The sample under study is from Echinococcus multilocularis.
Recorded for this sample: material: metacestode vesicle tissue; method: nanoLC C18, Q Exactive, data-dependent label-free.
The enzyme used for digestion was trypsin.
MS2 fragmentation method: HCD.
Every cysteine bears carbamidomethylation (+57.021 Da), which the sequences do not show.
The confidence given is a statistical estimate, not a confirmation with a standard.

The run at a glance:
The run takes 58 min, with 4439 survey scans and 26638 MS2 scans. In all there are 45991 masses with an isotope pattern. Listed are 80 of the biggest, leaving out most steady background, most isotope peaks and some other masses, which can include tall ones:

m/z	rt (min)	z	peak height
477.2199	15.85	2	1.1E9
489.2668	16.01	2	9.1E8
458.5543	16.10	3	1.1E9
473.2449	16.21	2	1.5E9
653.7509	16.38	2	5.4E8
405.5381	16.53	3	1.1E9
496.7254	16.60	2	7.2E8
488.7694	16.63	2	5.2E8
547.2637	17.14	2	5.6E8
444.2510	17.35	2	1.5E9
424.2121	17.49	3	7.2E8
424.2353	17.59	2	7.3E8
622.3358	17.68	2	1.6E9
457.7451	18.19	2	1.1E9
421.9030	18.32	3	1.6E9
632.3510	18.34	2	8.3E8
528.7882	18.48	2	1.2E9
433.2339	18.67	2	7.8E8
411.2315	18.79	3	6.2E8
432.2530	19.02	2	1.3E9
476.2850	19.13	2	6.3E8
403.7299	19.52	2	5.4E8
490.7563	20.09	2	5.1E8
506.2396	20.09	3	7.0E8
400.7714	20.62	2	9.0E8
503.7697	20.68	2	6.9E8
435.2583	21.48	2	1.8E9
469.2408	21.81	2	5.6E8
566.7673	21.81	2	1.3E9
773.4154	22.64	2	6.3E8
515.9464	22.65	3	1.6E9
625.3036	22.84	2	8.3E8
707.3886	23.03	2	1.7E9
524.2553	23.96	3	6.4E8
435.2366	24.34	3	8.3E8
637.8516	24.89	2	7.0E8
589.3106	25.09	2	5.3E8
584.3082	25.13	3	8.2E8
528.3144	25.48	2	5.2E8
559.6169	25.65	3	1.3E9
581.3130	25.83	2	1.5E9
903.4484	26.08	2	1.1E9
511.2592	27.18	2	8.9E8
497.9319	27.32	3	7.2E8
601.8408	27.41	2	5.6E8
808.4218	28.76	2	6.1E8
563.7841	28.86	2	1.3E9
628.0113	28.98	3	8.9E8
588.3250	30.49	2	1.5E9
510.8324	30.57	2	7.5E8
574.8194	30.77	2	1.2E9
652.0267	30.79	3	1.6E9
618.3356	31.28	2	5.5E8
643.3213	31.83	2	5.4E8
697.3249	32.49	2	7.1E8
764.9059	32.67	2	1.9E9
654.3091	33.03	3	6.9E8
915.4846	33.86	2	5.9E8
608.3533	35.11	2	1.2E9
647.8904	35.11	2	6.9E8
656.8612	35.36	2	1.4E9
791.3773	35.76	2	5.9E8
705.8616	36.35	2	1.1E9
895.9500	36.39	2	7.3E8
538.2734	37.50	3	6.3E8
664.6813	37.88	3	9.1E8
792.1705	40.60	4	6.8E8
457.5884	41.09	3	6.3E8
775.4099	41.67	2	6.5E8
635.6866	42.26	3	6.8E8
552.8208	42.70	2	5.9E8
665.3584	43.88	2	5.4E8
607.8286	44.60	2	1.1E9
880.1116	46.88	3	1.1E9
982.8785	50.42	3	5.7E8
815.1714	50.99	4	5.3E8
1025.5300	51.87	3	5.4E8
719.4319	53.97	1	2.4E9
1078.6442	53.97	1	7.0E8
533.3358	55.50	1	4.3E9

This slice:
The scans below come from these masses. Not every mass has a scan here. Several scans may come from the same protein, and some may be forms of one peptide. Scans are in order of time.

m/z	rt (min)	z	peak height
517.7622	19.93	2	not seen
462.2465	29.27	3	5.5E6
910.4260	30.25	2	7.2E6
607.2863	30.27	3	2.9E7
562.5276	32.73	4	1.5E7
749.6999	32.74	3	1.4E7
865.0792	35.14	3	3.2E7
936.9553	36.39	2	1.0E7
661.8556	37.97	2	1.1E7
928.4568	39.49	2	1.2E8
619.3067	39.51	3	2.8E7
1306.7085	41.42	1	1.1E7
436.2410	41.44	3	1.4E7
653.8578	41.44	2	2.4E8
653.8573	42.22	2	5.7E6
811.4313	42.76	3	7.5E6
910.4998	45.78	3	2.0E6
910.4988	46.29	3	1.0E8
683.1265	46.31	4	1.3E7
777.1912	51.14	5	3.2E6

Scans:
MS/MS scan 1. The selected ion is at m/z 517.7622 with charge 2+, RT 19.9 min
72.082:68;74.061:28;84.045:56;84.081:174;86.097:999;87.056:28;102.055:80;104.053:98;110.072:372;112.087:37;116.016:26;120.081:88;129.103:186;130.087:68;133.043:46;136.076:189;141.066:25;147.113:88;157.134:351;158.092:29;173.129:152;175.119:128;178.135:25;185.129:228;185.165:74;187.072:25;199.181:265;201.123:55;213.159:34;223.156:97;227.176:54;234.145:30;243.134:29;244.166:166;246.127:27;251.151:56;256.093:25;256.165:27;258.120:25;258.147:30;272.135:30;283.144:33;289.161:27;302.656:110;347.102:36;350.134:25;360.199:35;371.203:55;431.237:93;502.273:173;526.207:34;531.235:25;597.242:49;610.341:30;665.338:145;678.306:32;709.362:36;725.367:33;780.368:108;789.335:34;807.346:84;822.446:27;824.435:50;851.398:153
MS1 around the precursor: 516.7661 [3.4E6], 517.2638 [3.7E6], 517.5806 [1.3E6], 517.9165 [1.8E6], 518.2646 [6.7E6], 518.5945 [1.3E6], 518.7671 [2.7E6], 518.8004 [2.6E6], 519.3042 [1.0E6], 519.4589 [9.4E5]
Assignments: [(147.113, "y1"), (234.145, "y2"), (371.203, "y3"), (531.235, "y4"), (678.306, "y5"), (807.346, "y6"), (227.176, "b2"), (129.103, "y1-H2O"), (130.087, "y1-NH3"), (789.335, "y6-H2O"), (199.181, "a2"), (84.045, "imm E-H2O"), (84.081, "imm K-NH3"), (86.097, "imm L/I"), (102.055, "imm E"), (110.072, "imm H"), (120.081, "imm F"), (133.043, "imm C(cam)")]
Ranked matches:
  LIEFCHSK selected as M+1 90%
Source protein: Aldo keto reductase family 1 member B4 (EmuJ_000156400, A0A087VZW9)

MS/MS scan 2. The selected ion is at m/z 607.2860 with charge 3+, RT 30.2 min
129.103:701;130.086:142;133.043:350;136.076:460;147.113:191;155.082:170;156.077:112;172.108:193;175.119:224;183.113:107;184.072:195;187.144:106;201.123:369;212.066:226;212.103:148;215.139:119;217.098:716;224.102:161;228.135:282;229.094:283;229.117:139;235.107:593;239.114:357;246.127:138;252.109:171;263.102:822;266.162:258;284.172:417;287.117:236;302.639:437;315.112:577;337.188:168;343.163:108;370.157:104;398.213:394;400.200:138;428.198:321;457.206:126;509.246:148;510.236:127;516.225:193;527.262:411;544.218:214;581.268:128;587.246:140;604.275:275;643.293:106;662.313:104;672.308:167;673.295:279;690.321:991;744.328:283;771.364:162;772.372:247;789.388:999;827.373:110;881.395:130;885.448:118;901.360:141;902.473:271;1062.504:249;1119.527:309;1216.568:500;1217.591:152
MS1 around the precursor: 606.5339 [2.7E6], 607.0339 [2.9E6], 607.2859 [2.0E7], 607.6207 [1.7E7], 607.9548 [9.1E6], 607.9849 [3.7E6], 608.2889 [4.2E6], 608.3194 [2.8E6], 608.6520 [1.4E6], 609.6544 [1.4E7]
Assignments: [(147.113, "y1"), (284.172, "y2"), (398.213, "y3"), (527.262, "y4"), (690.321, "y5"), (789.388, "y6"), (902.473, "y7"), (1062.504, "y8"), (1119.527, "y9"), (1216.568, "y10"), (263.102, "b2"), (604.275, "b5"), (129.103, "y1-H2O"), (130.086, "y1-NH3"), (266.162, "y2-H2O"), (509.246, "y4-H2O"), (510.236, "y4-NH3"), (672.308, "y5-H2O"), (673.295, "y5-NH3"), (885.448, "y7-NH3"), (587.246, "b5-NH3"), (901.360, "b8-NH3"), (235.107, "a2"), (155.082, "internal-PG"), (201.123, "internal-DI-CO"), (212.103, "internal-NP"), (228.135, "internal-IN"), (229.094, "internal-NN"), (229.117, "internal-DI"), (252.109, "internal-NH"), (315.112, "internal-PGC"), (343.163, "internal-DIN"), (428.198, "internal-PGCI"), (457.206, "internal-DINN"), (544.218, "internal-YENH"), (133.043, "imm C(cam)"), (136.076, "imm Y")]
Ranked matches:
  FDINNPGCIVYENHK 99%
Source protein: Aldo keto reductase family 1 member B4 (EmuJ_000156400, A0A087VZW9)

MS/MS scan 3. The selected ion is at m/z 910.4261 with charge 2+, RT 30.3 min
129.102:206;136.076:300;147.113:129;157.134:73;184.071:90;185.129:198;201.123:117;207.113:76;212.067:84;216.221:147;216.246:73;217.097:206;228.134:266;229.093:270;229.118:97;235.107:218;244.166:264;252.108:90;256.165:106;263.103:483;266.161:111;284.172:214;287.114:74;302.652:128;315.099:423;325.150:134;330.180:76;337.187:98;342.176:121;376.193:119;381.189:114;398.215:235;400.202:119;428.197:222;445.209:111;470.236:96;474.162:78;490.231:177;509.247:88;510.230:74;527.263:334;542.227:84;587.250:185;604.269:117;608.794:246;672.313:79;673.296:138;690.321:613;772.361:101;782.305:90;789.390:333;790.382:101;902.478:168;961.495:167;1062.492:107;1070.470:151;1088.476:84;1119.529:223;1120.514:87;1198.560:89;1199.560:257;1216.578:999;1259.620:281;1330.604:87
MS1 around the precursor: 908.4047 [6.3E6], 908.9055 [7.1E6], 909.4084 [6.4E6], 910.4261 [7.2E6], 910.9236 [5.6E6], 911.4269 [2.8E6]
Same neutral mass as scan 2, in a different charge state and at about the same time. Shared peaks include that scan's y2, y3, y4, y5, y6, y7, y9 and y10.
Assignments: [(147.113, "y1"), (284.172, "y2"), (398.215, "y3"), (527.263, "y4"), (690.321, "y5"), (789.390, "y6"), (902.478, "y7"), (1119.529, "y9"), (1216.578, "y10"), (608.794, "y10 2+"), (263.103, "b2"), (490.231, "b4"), (604.269, "b5"), (129.102, "y1-H2O"), (266.161, "y2-H2O"), (381.189, "y3-NH3"), (509.247, "y4-H2O"), (510.230, "y4-NH3"), (672.313, "y5-H2O"), (673.296, "y5-NH3"), (772.361, "y6-NH3"), (1198.560, "y10-H2O"), (1199.560, "y10-NH3"), (587.250, "b5-NH3"), (235.107, "a2"), (201.123, "internal-DI-CO"), (228.134, "internal-IN"), (229.093, "internal-NN"), (229.118, "internal-DI"), (252.108, "internal-NH"), (342.176, "internal-INN"), (428.197, "internal-PGCI"), (136.076, "imm Y")]
Ranked matches:
  FDINNPGCIVYENHK 99%
Source protein: Aldo keto reductase family 1 member B4 (EmuJ_000156400, A0A087VZW9)

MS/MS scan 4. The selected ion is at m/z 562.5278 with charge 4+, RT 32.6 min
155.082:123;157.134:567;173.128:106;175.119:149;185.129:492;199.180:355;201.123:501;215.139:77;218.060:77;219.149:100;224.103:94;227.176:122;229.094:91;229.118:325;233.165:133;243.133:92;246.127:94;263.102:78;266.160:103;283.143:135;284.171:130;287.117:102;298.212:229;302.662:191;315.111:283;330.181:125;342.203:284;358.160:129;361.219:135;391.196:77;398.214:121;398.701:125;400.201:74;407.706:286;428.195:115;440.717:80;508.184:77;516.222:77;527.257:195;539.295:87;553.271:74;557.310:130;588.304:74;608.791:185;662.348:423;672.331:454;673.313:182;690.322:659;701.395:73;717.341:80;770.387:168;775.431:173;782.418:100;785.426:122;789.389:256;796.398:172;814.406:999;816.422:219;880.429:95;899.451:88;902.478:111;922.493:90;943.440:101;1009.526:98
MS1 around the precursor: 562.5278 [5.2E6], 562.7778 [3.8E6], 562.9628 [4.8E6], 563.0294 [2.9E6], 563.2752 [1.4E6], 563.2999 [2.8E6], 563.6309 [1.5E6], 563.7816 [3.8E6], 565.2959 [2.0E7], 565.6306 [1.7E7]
Compared with scan 3, the neutral mass is about 427.24 Da heavier. The peaks in common include scan 3's y2, y3, y4, y5, y6, y7 and y10 2+.
Assignments: [(284.171, "y2"), (398.214, "y3"), (527.257, "y4"), (690.322, "y5"), (789.389, "y6"), (902.478, "y7"), (608.791, "y10 2+"), (673.313, "b12 2+"), (266.160, "y2-H2O"), (557.310, "b5-H2O"), (672.331, "b6-H2O"), (770.387, "b14-H2O 2+"), (315.111, "internal-PGC"), (391.196, "internal-KFD"), (428.195, "internal-PGCI")]
Ranked matches:
  EGLKFDINNPGCIVYENHK 90%
Source protein: Aldo keto reductase family 1 member B4 (EmuJ_000156400, A0A087VZW9)

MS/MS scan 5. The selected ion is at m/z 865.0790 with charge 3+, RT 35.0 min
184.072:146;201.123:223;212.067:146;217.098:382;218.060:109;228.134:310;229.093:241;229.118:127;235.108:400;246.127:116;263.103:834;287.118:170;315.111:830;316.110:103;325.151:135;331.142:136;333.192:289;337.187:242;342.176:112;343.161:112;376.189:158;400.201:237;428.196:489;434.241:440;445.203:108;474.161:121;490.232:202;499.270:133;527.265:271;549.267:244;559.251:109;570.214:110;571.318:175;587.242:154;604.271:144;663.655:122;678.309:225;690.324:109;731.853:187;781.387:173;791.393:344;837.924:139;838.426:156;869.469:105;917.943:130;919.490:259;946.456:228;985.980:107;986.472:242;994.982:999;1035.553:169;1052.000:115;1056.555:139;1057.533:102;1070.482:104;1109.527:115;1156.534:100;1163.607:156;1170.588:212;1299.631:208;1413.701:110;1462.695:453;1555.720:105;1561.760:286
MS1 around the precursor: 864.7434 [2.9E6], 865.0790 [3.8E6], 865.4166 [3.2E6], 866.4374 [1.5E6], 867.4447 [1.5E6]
Assignments: [(333.192, "y2"), (434.241, "y3"), (549.267, "y4"), (678.309, "y5"), (791.393, "y6"), (919.490, "y7"), (1056.555, "y8"), (1170.588, "y9"), (1299.631, "y10"), (1462.695, "y11"), (731.853, "y11 2+"), (1561.760, "y12"), (781.387, "y12 2+"), (837.924, "y13 2+"), (917.943, "y14 2+"), (946.456, "y15 2+"), (994.982, "y16 2+"), (1052.000, "y17 2+"), (263.103, "b2"), (376.189, "b3"), (490.232, "b4"), (604.271, "b5"), (331.142, "y5-NH3 2+"), (985.980, "y16-H2O 2+"), (986.472, "y16-NH3 2+"), (587.242, "b5-NH3"), (235.108, "a2"), (201.123, "internal-DI-CO"), (218.060, "internal-GC"), (228.134, "internal-IN"), (229.093, "internal-NN"), (229.118, "internal-DI"), (315.111, "internal-PGC"), (342.176, "internal-INN"), (343.161, "internal-DIN"), (428.196, "internal-PGCI"), (527.265, "internal-PGCIV"), (690.324, "internal-PGCIVY"), (838.426, "y13 2+ isotope")]
Ranked matches:
  FDINNPGCIVYENHKLEDTWK selected as M+1 99%
Source protein: Aldo keto reductase family 1 member B4 (EmuJ_000156400, A0A087VZW9)

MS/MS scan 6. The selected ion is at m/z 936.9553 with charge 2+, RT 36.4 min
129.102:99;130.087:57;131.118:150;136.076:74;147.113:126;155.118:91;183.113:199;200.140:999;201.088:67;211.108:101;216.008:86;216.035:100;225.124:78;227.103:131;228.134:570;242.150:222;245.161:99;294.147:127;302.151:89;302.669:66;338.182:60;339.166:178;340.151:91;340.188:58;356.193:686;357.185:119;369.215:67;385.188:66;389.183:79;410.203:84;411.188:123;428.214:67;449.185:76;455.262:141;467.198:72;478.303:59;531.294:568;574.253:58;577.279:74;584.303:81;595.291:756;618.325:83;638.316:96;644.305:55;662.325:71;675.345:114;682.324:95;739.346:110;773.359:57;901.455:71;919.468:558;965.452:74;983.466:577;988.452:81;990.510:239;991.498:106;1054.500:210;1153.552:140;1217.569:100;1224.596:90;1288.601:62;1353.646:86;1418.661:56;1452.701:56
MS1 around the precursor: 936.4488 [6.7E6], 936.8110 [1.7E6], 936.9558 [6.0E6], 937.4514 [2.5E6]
Assignments: [(147.113, "y1"), (294.147, "y2"), (595.291, "y5"), (682.324, "y6"), (739.346, "y7"), (983.466, "y9"), (1054.500, "y10"), (1217.569, "y11"), (1288.601, "y12"), (228.134, "b2"), (356.193, "b3"), (455.262, "b4"), (584.303, "b5"), (129.102, "y1-H2O"), (130.087, "y1-NH3"), (531.294, "y5-CH4SO"), (618.325, "y6-CH4SO"), (675.345, "y7-CH4SO"), (919.468, "y9-CH4SO"), (965.452, "y9-H2O"), (990.510, "y10-CH4SO"), (1353.646, "y13-CH4SO"), (211.108, "b2-NH3"), (338.182, "b3-H2O"), (339.166, "b3-NH3"), (638.316, "b6-NH3"), (200.140, "a2"), (201.088, "internal-EA"), (242.150, "internal-IQ"), (302.151, "internal-PFG"), (389.183, "internal-PFGS"), (428.214, "internal-QVEA"), (449.185, "internal-PGFM(ox)"), (136.076, "imm Y")]
Ranked matches:
  NIQVEAYAPFGSPGFM(ox)K selected as M+1 99%
Source protein: Aldo keto reductase family 1 member B4 (EmuJ_000156400, A0A087VZW9)

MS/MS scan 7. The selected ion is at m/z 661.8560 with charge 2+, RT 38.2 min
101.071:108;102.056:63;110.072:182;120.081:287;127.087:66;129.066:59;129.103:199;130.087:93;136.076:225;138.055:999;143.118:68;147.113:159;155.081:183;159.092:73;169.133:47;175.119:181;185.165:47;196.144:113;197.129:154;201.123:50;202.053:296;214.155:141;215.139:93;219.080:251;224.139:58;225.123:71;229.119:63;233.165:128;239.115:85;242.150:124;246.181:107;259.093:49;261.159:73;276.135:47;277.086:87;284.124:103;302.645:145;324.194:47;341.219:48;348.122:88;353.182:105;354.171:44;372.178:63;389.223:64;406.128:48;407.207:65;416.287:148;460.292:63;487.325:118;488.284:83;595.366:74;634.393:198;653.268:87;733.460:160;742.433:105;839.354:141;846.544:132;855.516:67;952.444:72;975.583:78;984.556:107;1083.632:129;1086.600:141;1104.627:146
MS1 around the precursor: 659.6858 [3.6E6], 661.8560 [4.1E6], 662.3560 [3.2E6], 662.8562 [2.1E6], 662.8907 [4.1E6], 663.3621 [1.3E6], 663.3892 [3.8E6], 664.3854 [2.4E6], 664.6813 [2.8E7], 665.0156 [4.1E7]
Assignments: [(147.113, "y1"), (246.181, "y2"), (416.287, "y4"), (487.325, "y5"), (634.393, "y6"), (733.460, "y7"), (846.544, "y8"), (975.583, "y9"), (1104.627, "y10"), (219.080, "b2"), (348.122, "b3"), (129.103, "y1-H2O"), (130.087, "y1-NH3"), (155.081, "b2-CH4SO"), (284.124, "b3-CH4SO"), (242.150, "internal-AGL"), (276.135, "internal-FAG"), (341.219, "internal-AGLV"), (372.178, "internal-EEL"), (406.128, "internal-M(ox)EE"), (102.056, "imm E"), (120.081, "imm F")]
Ranked matches:
  AM(ox)EELVFAGLVK 99%
Source protein: Aldo keto reductase family 1 member B4 (EmuJ_000156400, A0A087VZW9)

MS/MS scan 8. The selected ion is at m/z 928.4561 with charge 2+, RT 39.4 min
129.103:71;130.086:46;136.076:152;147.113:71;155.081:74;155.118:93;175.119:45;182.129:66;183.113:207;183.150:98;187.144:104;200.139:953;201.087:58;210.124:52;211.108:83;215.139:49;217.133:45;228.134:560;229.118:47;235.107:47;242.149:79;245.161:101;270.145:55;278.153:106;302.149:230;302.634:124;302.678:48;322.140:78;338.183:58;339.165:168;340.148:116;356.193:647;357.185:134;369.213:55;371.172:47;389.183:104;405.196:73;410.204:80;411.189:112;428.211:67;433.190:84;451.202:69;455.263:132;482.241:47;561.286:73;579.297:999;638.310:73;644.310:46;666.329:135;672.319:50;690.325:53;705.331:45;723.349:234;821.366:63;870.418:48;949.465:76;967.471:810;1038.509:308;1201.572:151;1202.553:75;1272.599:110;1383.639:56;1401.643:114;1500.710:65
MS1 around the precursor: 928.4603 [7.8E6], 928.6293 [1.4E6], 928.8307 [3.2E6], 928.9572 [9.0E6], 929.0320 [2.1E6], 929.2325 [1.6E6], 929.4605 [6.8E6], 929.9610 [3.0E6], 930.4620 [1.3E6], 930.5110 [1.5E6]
Assignments: [(147.113, "y1"), (278.153, "y2"), (482.241, "y4"), (579.297, "y5"), (666.329, "y6"), (723.349, "y7"), (870.418, "y8"), (967.471, "y9"), (1038.509, "y10"), (1201.572, "y11"), (1272.599, "y12"), (1401.643, "y13"), (1500.710, "y14"), (228.134, "b2"), (356.193, "b3"), (455.263, "b4"), (129.103, "y1-H2O"), (130.086, "y1-NH3"), (949.465, "y9-H2O"), (1383.639, "y13-H2O"), (210.124, "b2-H2O"), (211.108, "b2-NH3"), (338.183, "b3-H2O"), (339.165, "b3-NH3"), (638.310, "b6-NH3"), (200.139, "a2"), (155.081, "internal-PG"), (201.087, "internal-EA"), (229.118, "internal-VE"), (235.107, "internal-AY"), (242.149, "internal-IQ"), (302.149, "internal-PFG"), (389.183, "internal-PFGS"), (428.211, "internal-QVEA"), (433.190, "internal-PGFM"), (136.076, "imm Y")]
Ranked matches:
  NIQVEAYAPFGSPGFMK 99%
Source protein: Aldo keto reductase family 1 member B4 (EmuJ_000156400, A0A087VZW9)

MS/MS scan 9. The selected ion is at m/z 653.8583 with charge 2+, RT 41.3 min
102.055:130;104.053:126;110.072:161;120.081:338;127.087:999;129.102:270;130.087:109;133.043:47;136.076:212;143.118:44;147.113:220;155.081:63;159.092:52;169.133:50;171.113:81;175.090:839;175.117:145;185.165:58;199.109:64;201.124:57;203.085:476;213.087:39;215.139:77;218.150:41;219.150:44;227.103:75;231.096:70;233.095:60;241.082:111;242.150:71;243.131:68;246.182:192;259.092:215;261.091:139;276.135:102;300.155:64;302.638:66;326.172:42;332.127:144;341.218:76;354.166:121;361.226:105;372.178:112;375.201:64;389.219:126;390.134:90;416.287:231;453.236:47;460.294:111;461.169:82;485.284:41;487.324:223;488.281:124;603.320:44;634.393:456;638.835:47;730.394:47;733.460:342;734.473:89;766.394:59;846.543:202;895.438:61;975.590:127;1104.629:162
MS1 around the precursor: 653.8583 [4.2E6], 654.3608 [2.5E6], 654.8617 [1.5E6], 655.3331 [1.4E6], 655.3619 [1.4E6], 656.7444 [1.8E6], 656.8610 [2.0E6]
Relative to scan 7, this peptide measures about 16.00 Da lighter. Recurring here: that scan's y2, y4, y5, y6, y7, y8, y9 and y10. Moved by the same mass: scan 7's b2 to 203.085, b3 to 332.127.
Assignments: [(147.113, "y1"), (246.182, "y2"), (416.287, "y4"), (487.324, "y5"), (634.393, "y6"), (733.460, "y7"), (846.543, "y8"), (975.590, "y9"), (1104.629, "y10"), (203.085, "b2"), (332.127, "b3"), (461.169, "b4"), (129.102, "y1-H2O"), (130.087, "y1-NH3"), (175.090, "a2"), (143.118, "internal-GL-CO"), (171.113, "internal-GL"), (231.096, "internal-EE-CO"), (233.095, "internal-ME-CO"), (241.082, "internal-EE-H2O"), (242.150, "internal-AGL"), (259.092, "internal-EE"), (261.091, "internal-ME"), (276.135, "internal-FAG"), (341.218, "internal-AGLV"), (354.166, "internal-EEL-H2O"), (372.178, "internal-EEL"), (375.201, "internal-VFAG"), (389.219, "internal-FAGL"), (390.134, "internal-MEE"), (102.055, "imm E"), (104.053, "imm M"), (120.081, "imm F")]
Ranked matches:
  AMEELVFAGLVK 99%
Source protein: Aldo keto reductase family 1 member B4 (EmuJ_000156400, A0A087VZW9)

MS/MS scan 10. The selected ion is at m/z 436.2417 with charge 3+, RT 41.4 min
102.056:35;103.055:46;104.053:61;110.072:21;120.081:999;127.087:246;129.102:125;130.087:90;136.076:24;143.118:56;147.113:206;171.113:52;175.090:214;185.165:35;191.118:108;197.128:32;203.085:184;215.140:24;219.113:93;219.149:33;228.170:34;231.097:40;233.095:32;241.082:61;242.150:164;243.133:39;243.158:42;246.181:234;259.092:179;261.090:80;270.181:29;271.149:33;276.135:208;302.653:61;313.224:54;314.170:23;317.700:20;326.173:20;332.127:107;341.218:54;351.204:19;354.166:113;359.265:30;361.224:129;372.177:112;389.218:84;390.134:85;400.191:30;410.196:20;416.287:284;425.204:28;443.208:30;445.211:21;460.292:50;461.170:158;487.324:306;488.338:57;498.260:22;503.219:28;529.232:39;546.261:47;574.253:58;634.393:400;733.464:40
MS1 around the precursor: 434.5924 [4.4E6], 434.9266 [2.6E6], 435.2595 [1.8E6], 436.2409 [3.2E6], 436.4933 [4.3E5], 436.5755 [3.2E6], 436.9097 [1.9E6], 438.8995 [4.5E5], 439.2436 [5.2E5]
Same neutral mass as scan 9, in a different charge state and at about the same time. Shared peaks include that scan's b3, b4, y1, y2, y4, y5, y6 and y7.
Assignments: [(147.113, "y1"), (246.181, "y2"), (359.265, "y3"), (416.287, "y4"), (487.324, "y5"), (634.393, "y6"), (317.700, "y6 2+"), (733.464, "y7"), (203.085, "b2"), (332.127, "b3"), (461.170, "b4"), (574.253, "b5"), (129.102, "y1-H2O"), (130.087, "y1-NH3"), (228.170, "y2-H2O"), (175.090, "a2"), (546.261, "a5"), (143.118, "internal-GL-CO"), (171.113, "internal-GL"), (191.118, "internal-FA-CO"), (215.140, "internal-EL-CO"), (219.113, "internal-FA"), (231.097, "internal-EE-CO"), (233.095, "internal-ME-CO"), (241.082, "internal-EE-H2O"), (242.150, "internal-AGL"), (243.133, "internal-EL"), (259.092, "internal-EE"), (261.090, "internal-ME"), (270.181, "internal-GLV"), (276.135, "internal-FAG"), (341.218, "internal-AGLV"), (354.166, "internal-EEL-H2O"), (372.177, "internal-EEL"), (389.218, "internal-FAGL"), (390.134, "internal-MEE"), (503.219, "internal-MEEL"), (102.056, "imm E"), (104.053, "imm M"), (120.081, "imm F")]
Ranked matches:
  AMEELVFAGLVK 99%
Source protein: Aldo keto reductase family 1 member B4 (EmuJ_000156400, A0A087VZW9)

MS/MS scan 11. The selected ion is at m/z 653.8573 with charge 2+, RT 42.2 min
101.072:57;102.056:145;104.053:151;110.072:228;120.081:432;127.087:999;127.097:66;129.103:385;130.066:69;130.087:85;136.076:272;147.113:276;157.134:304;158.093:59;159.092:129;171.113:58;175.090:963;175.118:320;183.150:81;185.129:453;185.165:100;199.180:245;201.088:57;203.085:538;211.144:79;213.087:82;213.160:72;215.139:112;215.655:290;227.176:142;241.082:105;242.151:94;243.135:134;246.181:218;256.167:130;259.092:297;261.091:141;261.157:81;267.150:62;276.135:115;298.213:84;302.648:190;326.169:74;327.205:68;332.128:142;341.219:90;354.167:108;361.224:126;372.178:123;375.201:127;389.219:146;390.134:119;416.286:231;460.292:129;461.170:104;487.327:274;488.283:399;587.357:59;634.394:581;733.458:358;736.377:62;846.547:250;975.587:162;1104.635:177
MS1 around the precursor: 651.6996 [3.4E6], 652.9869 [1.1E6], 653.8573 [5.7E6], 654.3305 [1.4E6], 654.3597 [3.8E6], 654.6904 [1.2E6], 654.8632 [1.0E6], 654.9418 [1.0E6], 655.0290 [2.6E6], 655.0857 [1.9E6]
Same precursor as scan 9. Recurring here: scan 9's y2, y4, y5, y6, y7, y8, y9 and y10.
Assignments: [(147.113, "y1"), (246.181, "y2"), (416.286, "y4"), (487.327, "y5"), (634.394, "y6"), (733.458, "y7"), (846.547, "y8"), (975.587, "y9"), (1104.635, "y10"), (203.085, "b2"), (332.128, "b3"), (461.170, "b4"), (129.103, "y1-H2O"), (130.087, "y1-NH3"), (175.090, "a2"), (242.151, "internal-AGL"), (276.135, "internal-FAG"), (341.219, "internal-AGLV"), (354.167, "internal-EEL-H2O"), (372.178, "internal-EEL"), (375.201, "internal-VFAG"), (389.219, "internal-FAGL"), (390.134, "internal-MEE"), (102.056, "imm E"), (104.053, "imm M"), (120.081, "imm F")]
Ranked matches:
  AMEELVFAGLVK 99%
Source protein: Aldo keto reductase family 1 member B4 (EmuJ_000156400, A0A087VZW9)

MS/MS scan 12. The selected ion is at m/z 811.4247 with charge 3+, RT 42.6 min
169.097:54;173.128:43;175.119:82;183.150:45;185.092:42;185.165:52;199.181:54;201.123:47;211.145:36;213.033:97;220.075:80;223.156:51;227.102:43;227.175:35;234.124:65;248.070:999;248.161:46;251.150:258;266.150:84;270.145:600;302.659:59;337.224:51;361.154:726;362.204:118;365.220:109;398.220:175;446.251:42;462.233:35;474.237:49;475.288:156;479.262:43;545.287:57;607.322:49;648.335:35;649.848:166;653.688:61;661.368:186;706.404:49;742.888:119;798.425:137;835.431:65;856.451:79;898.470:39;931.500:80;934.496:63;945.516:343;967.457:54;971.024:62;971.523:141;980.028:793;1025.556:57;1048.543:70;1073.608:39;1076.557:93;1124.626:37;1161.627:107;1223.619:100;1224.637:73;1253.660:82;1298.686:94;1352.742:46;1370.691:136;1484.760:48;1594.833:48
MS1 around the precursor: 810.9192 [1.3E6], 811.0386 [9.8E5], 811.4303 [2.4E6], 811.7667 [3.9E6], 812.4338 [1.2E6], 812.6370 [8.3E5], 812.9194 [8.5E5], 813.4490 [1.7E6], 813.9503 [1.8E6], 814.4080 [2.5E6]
Assignments: [(248.161, "y2"), (362.204, "y3"), (475.288, "y4"), (661.368, "y5"), (798.425, "y6"), (1025.556, "y8"), (1124.626, "y9"), (1253.660, "y10"), (1352.742, "y11"), (1594.833, "y13"), (931.500, "y16 2+"), (980.028, "y17 2+"), (248.070, "b2"), (361.154, "b3"), (474.237, "b4"), (971.024, "y17-H2O 2+"), (971.523, "y17-NH3 2+"), (220.075, "a2"), (169.097, "internal-PA"), (183.150, "internal-IP-CO"), (199.181, "internal-II-CO"), (211.145, "internal-IP"), (223.156, "internal-IH-CO"), (227.175, "internal-II"), (251.150, "internal-IH"), (266.150, "internal-PPA"), (365.220, "internal-PPAV"), (479.262, "internal-PPAVN"), (607.322, "internal-PPAVNQ")]
Ranked matches:
  SCIIPPAVNQVEVNIHWLNTK 90%
Source protein: Aldo keto reductase family 1 member B4 (EmuJ_000156400, A0A087VZW9)

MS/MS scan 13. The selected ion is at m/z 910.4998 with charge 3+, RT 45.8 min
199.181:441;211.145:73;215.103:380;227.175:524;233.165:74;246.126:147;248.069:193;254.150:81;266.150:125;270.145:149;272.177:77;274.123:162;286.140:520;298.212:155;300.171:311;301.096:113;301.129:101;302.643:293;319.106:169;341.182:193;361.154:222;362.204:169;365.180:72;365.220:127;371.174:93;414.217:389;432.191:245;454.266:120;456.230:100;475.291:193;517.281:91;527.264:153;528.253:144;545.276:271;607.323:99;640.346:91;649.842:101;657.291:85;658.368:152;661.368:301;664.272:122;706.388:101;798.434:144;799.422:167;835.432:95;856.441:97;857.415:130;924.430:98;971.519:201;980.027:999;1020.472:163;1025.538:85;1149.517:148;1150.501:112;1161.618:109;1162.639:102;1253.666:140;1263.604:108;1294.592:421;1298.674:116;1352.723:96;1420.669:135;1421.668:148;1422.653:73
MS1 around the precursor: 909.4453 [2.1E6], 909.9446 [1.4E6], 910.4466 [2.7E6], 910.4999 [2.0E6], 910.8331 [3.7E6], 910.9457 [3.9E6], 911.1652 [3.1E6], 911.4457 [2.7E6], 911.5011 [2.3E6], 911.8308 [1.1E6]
Compared with scan 12, this peptide measures about 297.23 Da heavier. The peaks in common include scan 12's y3, y4, y5, y6, y8, y10, y11 and y17 2+. Moved by the same mass: that scan's b3 to 658.368 (b6 here).
Assignments: [(362.204, "y3"), (475.291, "y4"), (661.368, "y5"), (798.434, "y6"), (1025.538, "y8"), (1253.666, "y10"), (1352.723, "y11"), (980.027, "y17 2+"), (227.175, "b2"), (298.212, "b3"), (545.276, "b5"), (658.368, "b6"), (971.519, "y17-NH3 2+"), (527.264, "b5-H2O"), (640.346, "b6-H2O"), (199.181, "a2"), (517.281, "a5"), (266.150, "internal-PPA"), (301.096, "internal-ASC-H2O"), (319.106, "internal-ASC"), (361.154, "internal-SCI"), (365.220, "internal-PPAV"), (432.191, "internal-LASC"), (607.323, "internal-PPAVNQ")]
Ranked matches:
  ILASCIIPPAVNQVEVNIHWLNTK 99%
Source protein: Aldo keto reductase family 1 member B4 (EmuJ_000156400, A0A087VZW9)
Likely also present: LWNLPCIFICENNK (2+), giving b2 300.171, b3 414.217, y5 664.272, y7 924.430, y10 1294.592

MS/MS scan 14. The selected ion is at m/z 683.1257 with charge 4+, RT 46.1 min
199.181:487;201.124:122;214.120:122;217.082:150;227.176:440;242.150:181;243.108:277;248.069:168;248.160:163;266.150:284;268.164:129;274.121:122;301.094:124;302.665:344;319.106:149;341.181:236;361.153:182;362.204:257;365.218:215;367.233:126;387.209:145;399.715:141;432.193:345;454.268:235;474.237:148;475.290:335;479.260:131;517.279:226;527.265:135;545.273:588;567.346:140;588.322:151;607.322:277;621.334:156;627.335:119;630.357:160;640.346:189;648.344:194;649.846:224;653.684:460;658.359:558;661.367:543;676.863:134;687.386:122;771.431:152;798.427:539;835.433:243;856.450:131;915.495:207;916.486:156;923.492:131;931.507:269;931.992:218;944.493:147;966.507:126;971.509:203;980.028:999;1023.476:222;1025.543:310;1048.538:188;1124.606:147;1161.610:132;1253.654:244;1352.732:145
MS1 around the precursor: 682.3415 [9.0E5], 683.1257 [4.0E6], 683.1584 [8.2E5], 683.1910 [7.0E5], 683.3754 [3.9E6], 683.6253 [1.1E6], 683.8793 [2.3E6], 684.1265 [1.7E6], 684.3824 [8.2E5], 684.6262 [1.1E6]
The same neutral mass as scan 13, in a different charge state and at about the same time. The peaks in common include that scan's y3, y4, y5, y6, y8, y10, y11 and y17 2+.
Assignments: [(248.160, "y2"), (362.204, "y3"), (475.290, "y4"), (661.367, "y5"), (798.427, "y6"), (399.715, "y6 2+"), (1025.543, "y8"), (1124.606, "y9"), (1253.654, "y10"), (627.335, "y10 2+"), (1352.732, "y11"), (676.863, "y11 2+"), (931.507, "y16 2+"), (621.334, "y16 3+"), (980.028, "y17 2+"), (653.684, "y17 3+"), (227.176, "b2"), (545.273, "b5"), (658.359, "b6"), (771.431, "b7"), (971.509, "y17-NH3 2+"), (367.233, "b4-H2O"), (527.265, "b5-H2O"), (640.346, "b6-H2O"), (199.181, "a2"), (517.279, "a5"), (214.120, "internal-VN"), (243.108, "internal-NQ"), (248.069, "internal-SC"), (266.150, "internal-PPA"), (268.164, "internal-PAV"), (274.121, "internal-CI"), (301.094, "internal-ASC-H2O"), (319.106, "internal-ASC"), (361.153, "internal-SCI"), (365.218, "internal-PPAV"), (387.209, "internal-CII"), (432.193, "internal-LASC"), (474.237, "internal-SCII"), (479.260, "internal-PPAVN"), (607.322, "internal-PPAVNQ")]
Ranked matches:
  ILASCIIPPAVNQVEVNIHWLNTK 99%
Source protein: Aldo keto reductase family 1 member B4 (EmuJ_000156400, A0A087VZW9)

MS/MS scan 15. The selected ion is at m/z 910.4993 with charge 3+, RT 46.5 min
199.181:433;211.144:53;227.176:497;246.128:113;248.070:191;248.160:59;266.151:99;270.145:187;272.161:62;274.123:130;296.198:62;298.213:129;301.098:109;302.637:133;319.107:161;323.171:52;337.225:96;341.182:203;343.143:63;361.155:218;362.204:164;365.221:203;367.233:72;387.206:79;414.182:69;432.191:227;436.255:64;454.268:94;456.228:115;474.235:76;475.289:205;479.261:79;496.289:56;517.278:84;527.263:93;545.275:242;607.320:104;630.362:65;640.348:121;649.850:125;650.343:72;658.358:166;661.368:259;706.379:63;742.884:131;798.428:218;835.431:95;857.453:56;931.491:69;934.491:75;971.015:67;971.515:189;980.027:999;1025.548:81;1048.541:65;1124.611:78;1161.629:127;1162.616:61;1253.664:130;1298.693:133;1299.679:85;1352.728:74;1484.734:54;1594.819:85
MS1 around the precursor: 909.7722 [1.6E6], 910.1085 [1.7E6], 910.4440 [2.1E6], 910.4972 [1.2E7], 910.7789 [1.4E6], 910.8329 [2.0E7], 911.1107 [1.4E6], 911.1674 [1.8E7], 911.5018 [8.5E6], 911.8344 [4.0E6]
Same precursor as scan 13. Shared peaks include that scan's y3, y4, y5, y6, y8, y10, y11 and y17 2+.
Assignments: [(248.160, "y2"), (362.204, "y3"), (475.289, "y4"), (661.368, "y5"), (798.428, "y6"), (1025.548, "y8"), (1124.611, "y9"), (1253.664, "y10"), (1352.728, "y11"), (1594.819, "y13"), (931.491, "y16 2+"), (980.027, "y17 2+"), (227.176, "b2"), (298.213, "b3"), (545.275, "b5"), (658.358, "b6"), (971.015, "y17-H2O 2+"), (971.515, "y17-NH3 2+"), (367.233, "b4-H2O"), (527.263, "b5-H2O"), (640.348, "b6-H2O"), (199.181, "a2"), (517.278, "a5"), (630.362, "a6"), (211.144, "internal-IP"), (246.128, "internal-CI-CO"), (248.070, "internal-SC"), (266.151, "internal-PPA"), (272.161, "internal-LAS"), (274.123, "internal-CI"), (301.098, "internal-ASC-H2O"), (319.107, "internal-ASC"), (343.143, "internal-SCI-H2O"), (361.155, "internal-SCI"), (365.221, "internal-PPAV"), (387.206, "internal-CII"), (432.191, "internal-LASC"), (474.235, "internal-SCII"), (479.261, "internal-PPAVN"), (607.320, "internal-PPAVNQ")]
Ranked matches:
  ILASCIIPPAVNQVEVNIHWLNTK 99%
Source protein: Aldo keto reductase family 1 member B4 (EmuJ_000156400, A0A087VZW9)

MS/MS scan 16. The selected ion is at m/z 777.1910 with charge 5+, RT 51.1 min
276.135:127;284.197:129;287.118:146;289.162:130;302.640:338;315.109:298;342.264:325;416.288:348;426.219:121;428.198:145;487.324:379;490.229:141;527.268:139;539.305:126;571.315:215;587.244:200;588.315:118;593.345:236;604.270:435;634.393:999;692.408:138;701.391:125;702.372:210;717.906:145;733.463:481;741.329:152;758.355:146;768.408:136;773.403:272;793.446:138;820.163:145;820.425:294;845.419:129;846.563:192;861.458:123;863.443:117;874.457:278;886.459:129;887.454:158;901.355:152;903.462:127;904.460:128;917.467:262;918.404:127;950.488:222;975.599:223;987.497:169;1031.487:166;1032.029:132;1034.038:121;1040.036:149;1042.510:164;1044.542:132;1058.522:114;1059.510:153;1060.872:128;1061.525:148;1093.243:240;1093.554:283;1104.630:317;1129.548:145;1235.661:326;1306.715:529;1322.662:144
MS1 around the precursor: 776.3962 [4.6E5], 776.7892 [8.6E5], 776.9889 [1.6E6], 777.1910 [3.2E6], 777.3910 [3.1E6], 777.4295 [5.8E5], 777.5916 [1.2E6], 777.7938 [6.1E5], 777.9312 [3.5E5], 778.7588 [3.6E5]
Assignments: [(416.288, "y4"), (487.324, "y5"), (634.393, "y6"), (733.463, "y7"), (975.599, "y9"), (1104.630, "y10"), (1235.661, "y11"), (1306.715, "y12"), (717.906, "y13 2+"), (861.458, "y15 2+"), (1040.036, "y18 2+"), (917.467, "y23 3+"), (950.488, "y24 3+"), (490.229, "b4"), (604.270, "b5"), (758.355, "b7"), (587.244, "b5-NH3"), (741.329, "b7-NH3"), (901.355, "b8-NH3"), (276.135, "internal-FAG"), (428.198, "internal-PGCI"), (527.268, "internal-PGCIV")]
Ranked matches:
  FDINNPGCIVYENHKLEDTWKAMEELVFAGLVK selected as M+2 95%
Source protein: Aldo keto reductase family 1 member B4 (EmuJ_000156400, A0A087VZW9)

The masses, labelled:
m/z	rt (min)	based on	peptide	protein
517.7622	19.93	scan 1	LIEFCHSK selected as M+1	Aldo keto reductase family 1 member B4 (A0A087VZW9)
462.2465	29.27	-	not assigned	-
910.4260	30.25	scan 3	FDINNPGCIVYENHK	Aldo keto reductase family 1 member B4 (A0A087VZW9)
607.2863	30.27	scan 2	FDINNPGCIVYENHK	Aldo keto reductase family 1 member B4 (A0A087VZW9)
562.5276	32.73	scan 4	EGLKFDINNPGCIVYENHK	Aldo keto reductase family 1 member B4 (A0A087VZW9)
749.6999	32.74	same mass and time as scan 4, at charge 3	EGLKFDINNPGCIVYENHK	Aldo keto reductase family 1 member B4 (A0A087VZW9)
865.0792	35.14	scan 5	FDINNPGCIVYENHKLEDTWK selected as M+1	Aldo keto reductase family 1 member B4 (A0A087VZW9)
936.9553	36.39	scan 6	NIQVEAYAPFGSPGFM(ox)K selected as M+1	Aldo keto reductase family 1 member B4 (A0A087VZW9)
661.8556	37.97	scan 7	AM(ox)EELVFAGLVK	Aldo keto reductase family 1 member B4 (A0A087VZW9)
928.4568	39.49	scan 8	NIQVEAYAPFGSPGFMK	Aldo keto reductase family 1 member B4 (A0A087VZW9)
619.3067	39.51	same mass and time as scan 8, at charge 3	NIQVEAYAPFGSPGFMK	Aldo keto reductase family 1 member B4 (A0A087VZW9)
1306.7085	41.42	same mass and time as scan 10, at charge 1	AMEELVFAGLVK	Aldo keto reductase family 1 member B4 (A0A087VZW9)
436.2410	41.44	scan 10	AMEELVFAGLVK	Aldo keto reductase family 1 member B4 (A0A087VZW9)
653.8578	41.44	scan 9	AMEELVFAGLVK	Aldo keto reductase family 1 member B4 (A0A087VZW9)
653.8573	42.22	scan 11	AMEELVFAGLVK	Aldo keto reductase family 1 member B4 (A0A087VZW9)
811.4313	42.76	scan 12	SCIIPPAVNQVEVNIHWLNTK	Aldo keto reductase family 1 member B4 (A0A087VZW9)
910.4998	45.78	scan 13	ILASCIIPPAVNQVEVNIHWLNTK	Aldo keto reductase family 1 member B4 (A0A087VZW9)
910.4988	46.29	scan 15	ILASCIIPPAVNQVEVNIHWLNTK	Aldo keto reductase family 1 member B4 (A0A087VZW9)
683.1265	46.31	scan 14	ILASCIIPPAVNQVEVNIHWLNTK	Aldo keto reductase family 1 member B4 (A0A087VZW9)
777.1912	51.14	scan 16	FDINNPGCIVYENHKLEDTWKAMEELVFAGLVK selected as M+2	Aldo keto reductase family 1 member B4 (A0A087VZW9)

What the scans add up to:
- Scans 1, 2, 3, 4, 5, 6, 7, 8, 9, 10, 11, 12, 13, 14, 15 and 16: 9 peptides of Aldo keto reductase family 1 member B4 (EmuJ_000156400, A0A087VZW9). These scans cover residues 150-186 and 201-249 of its 376 residues.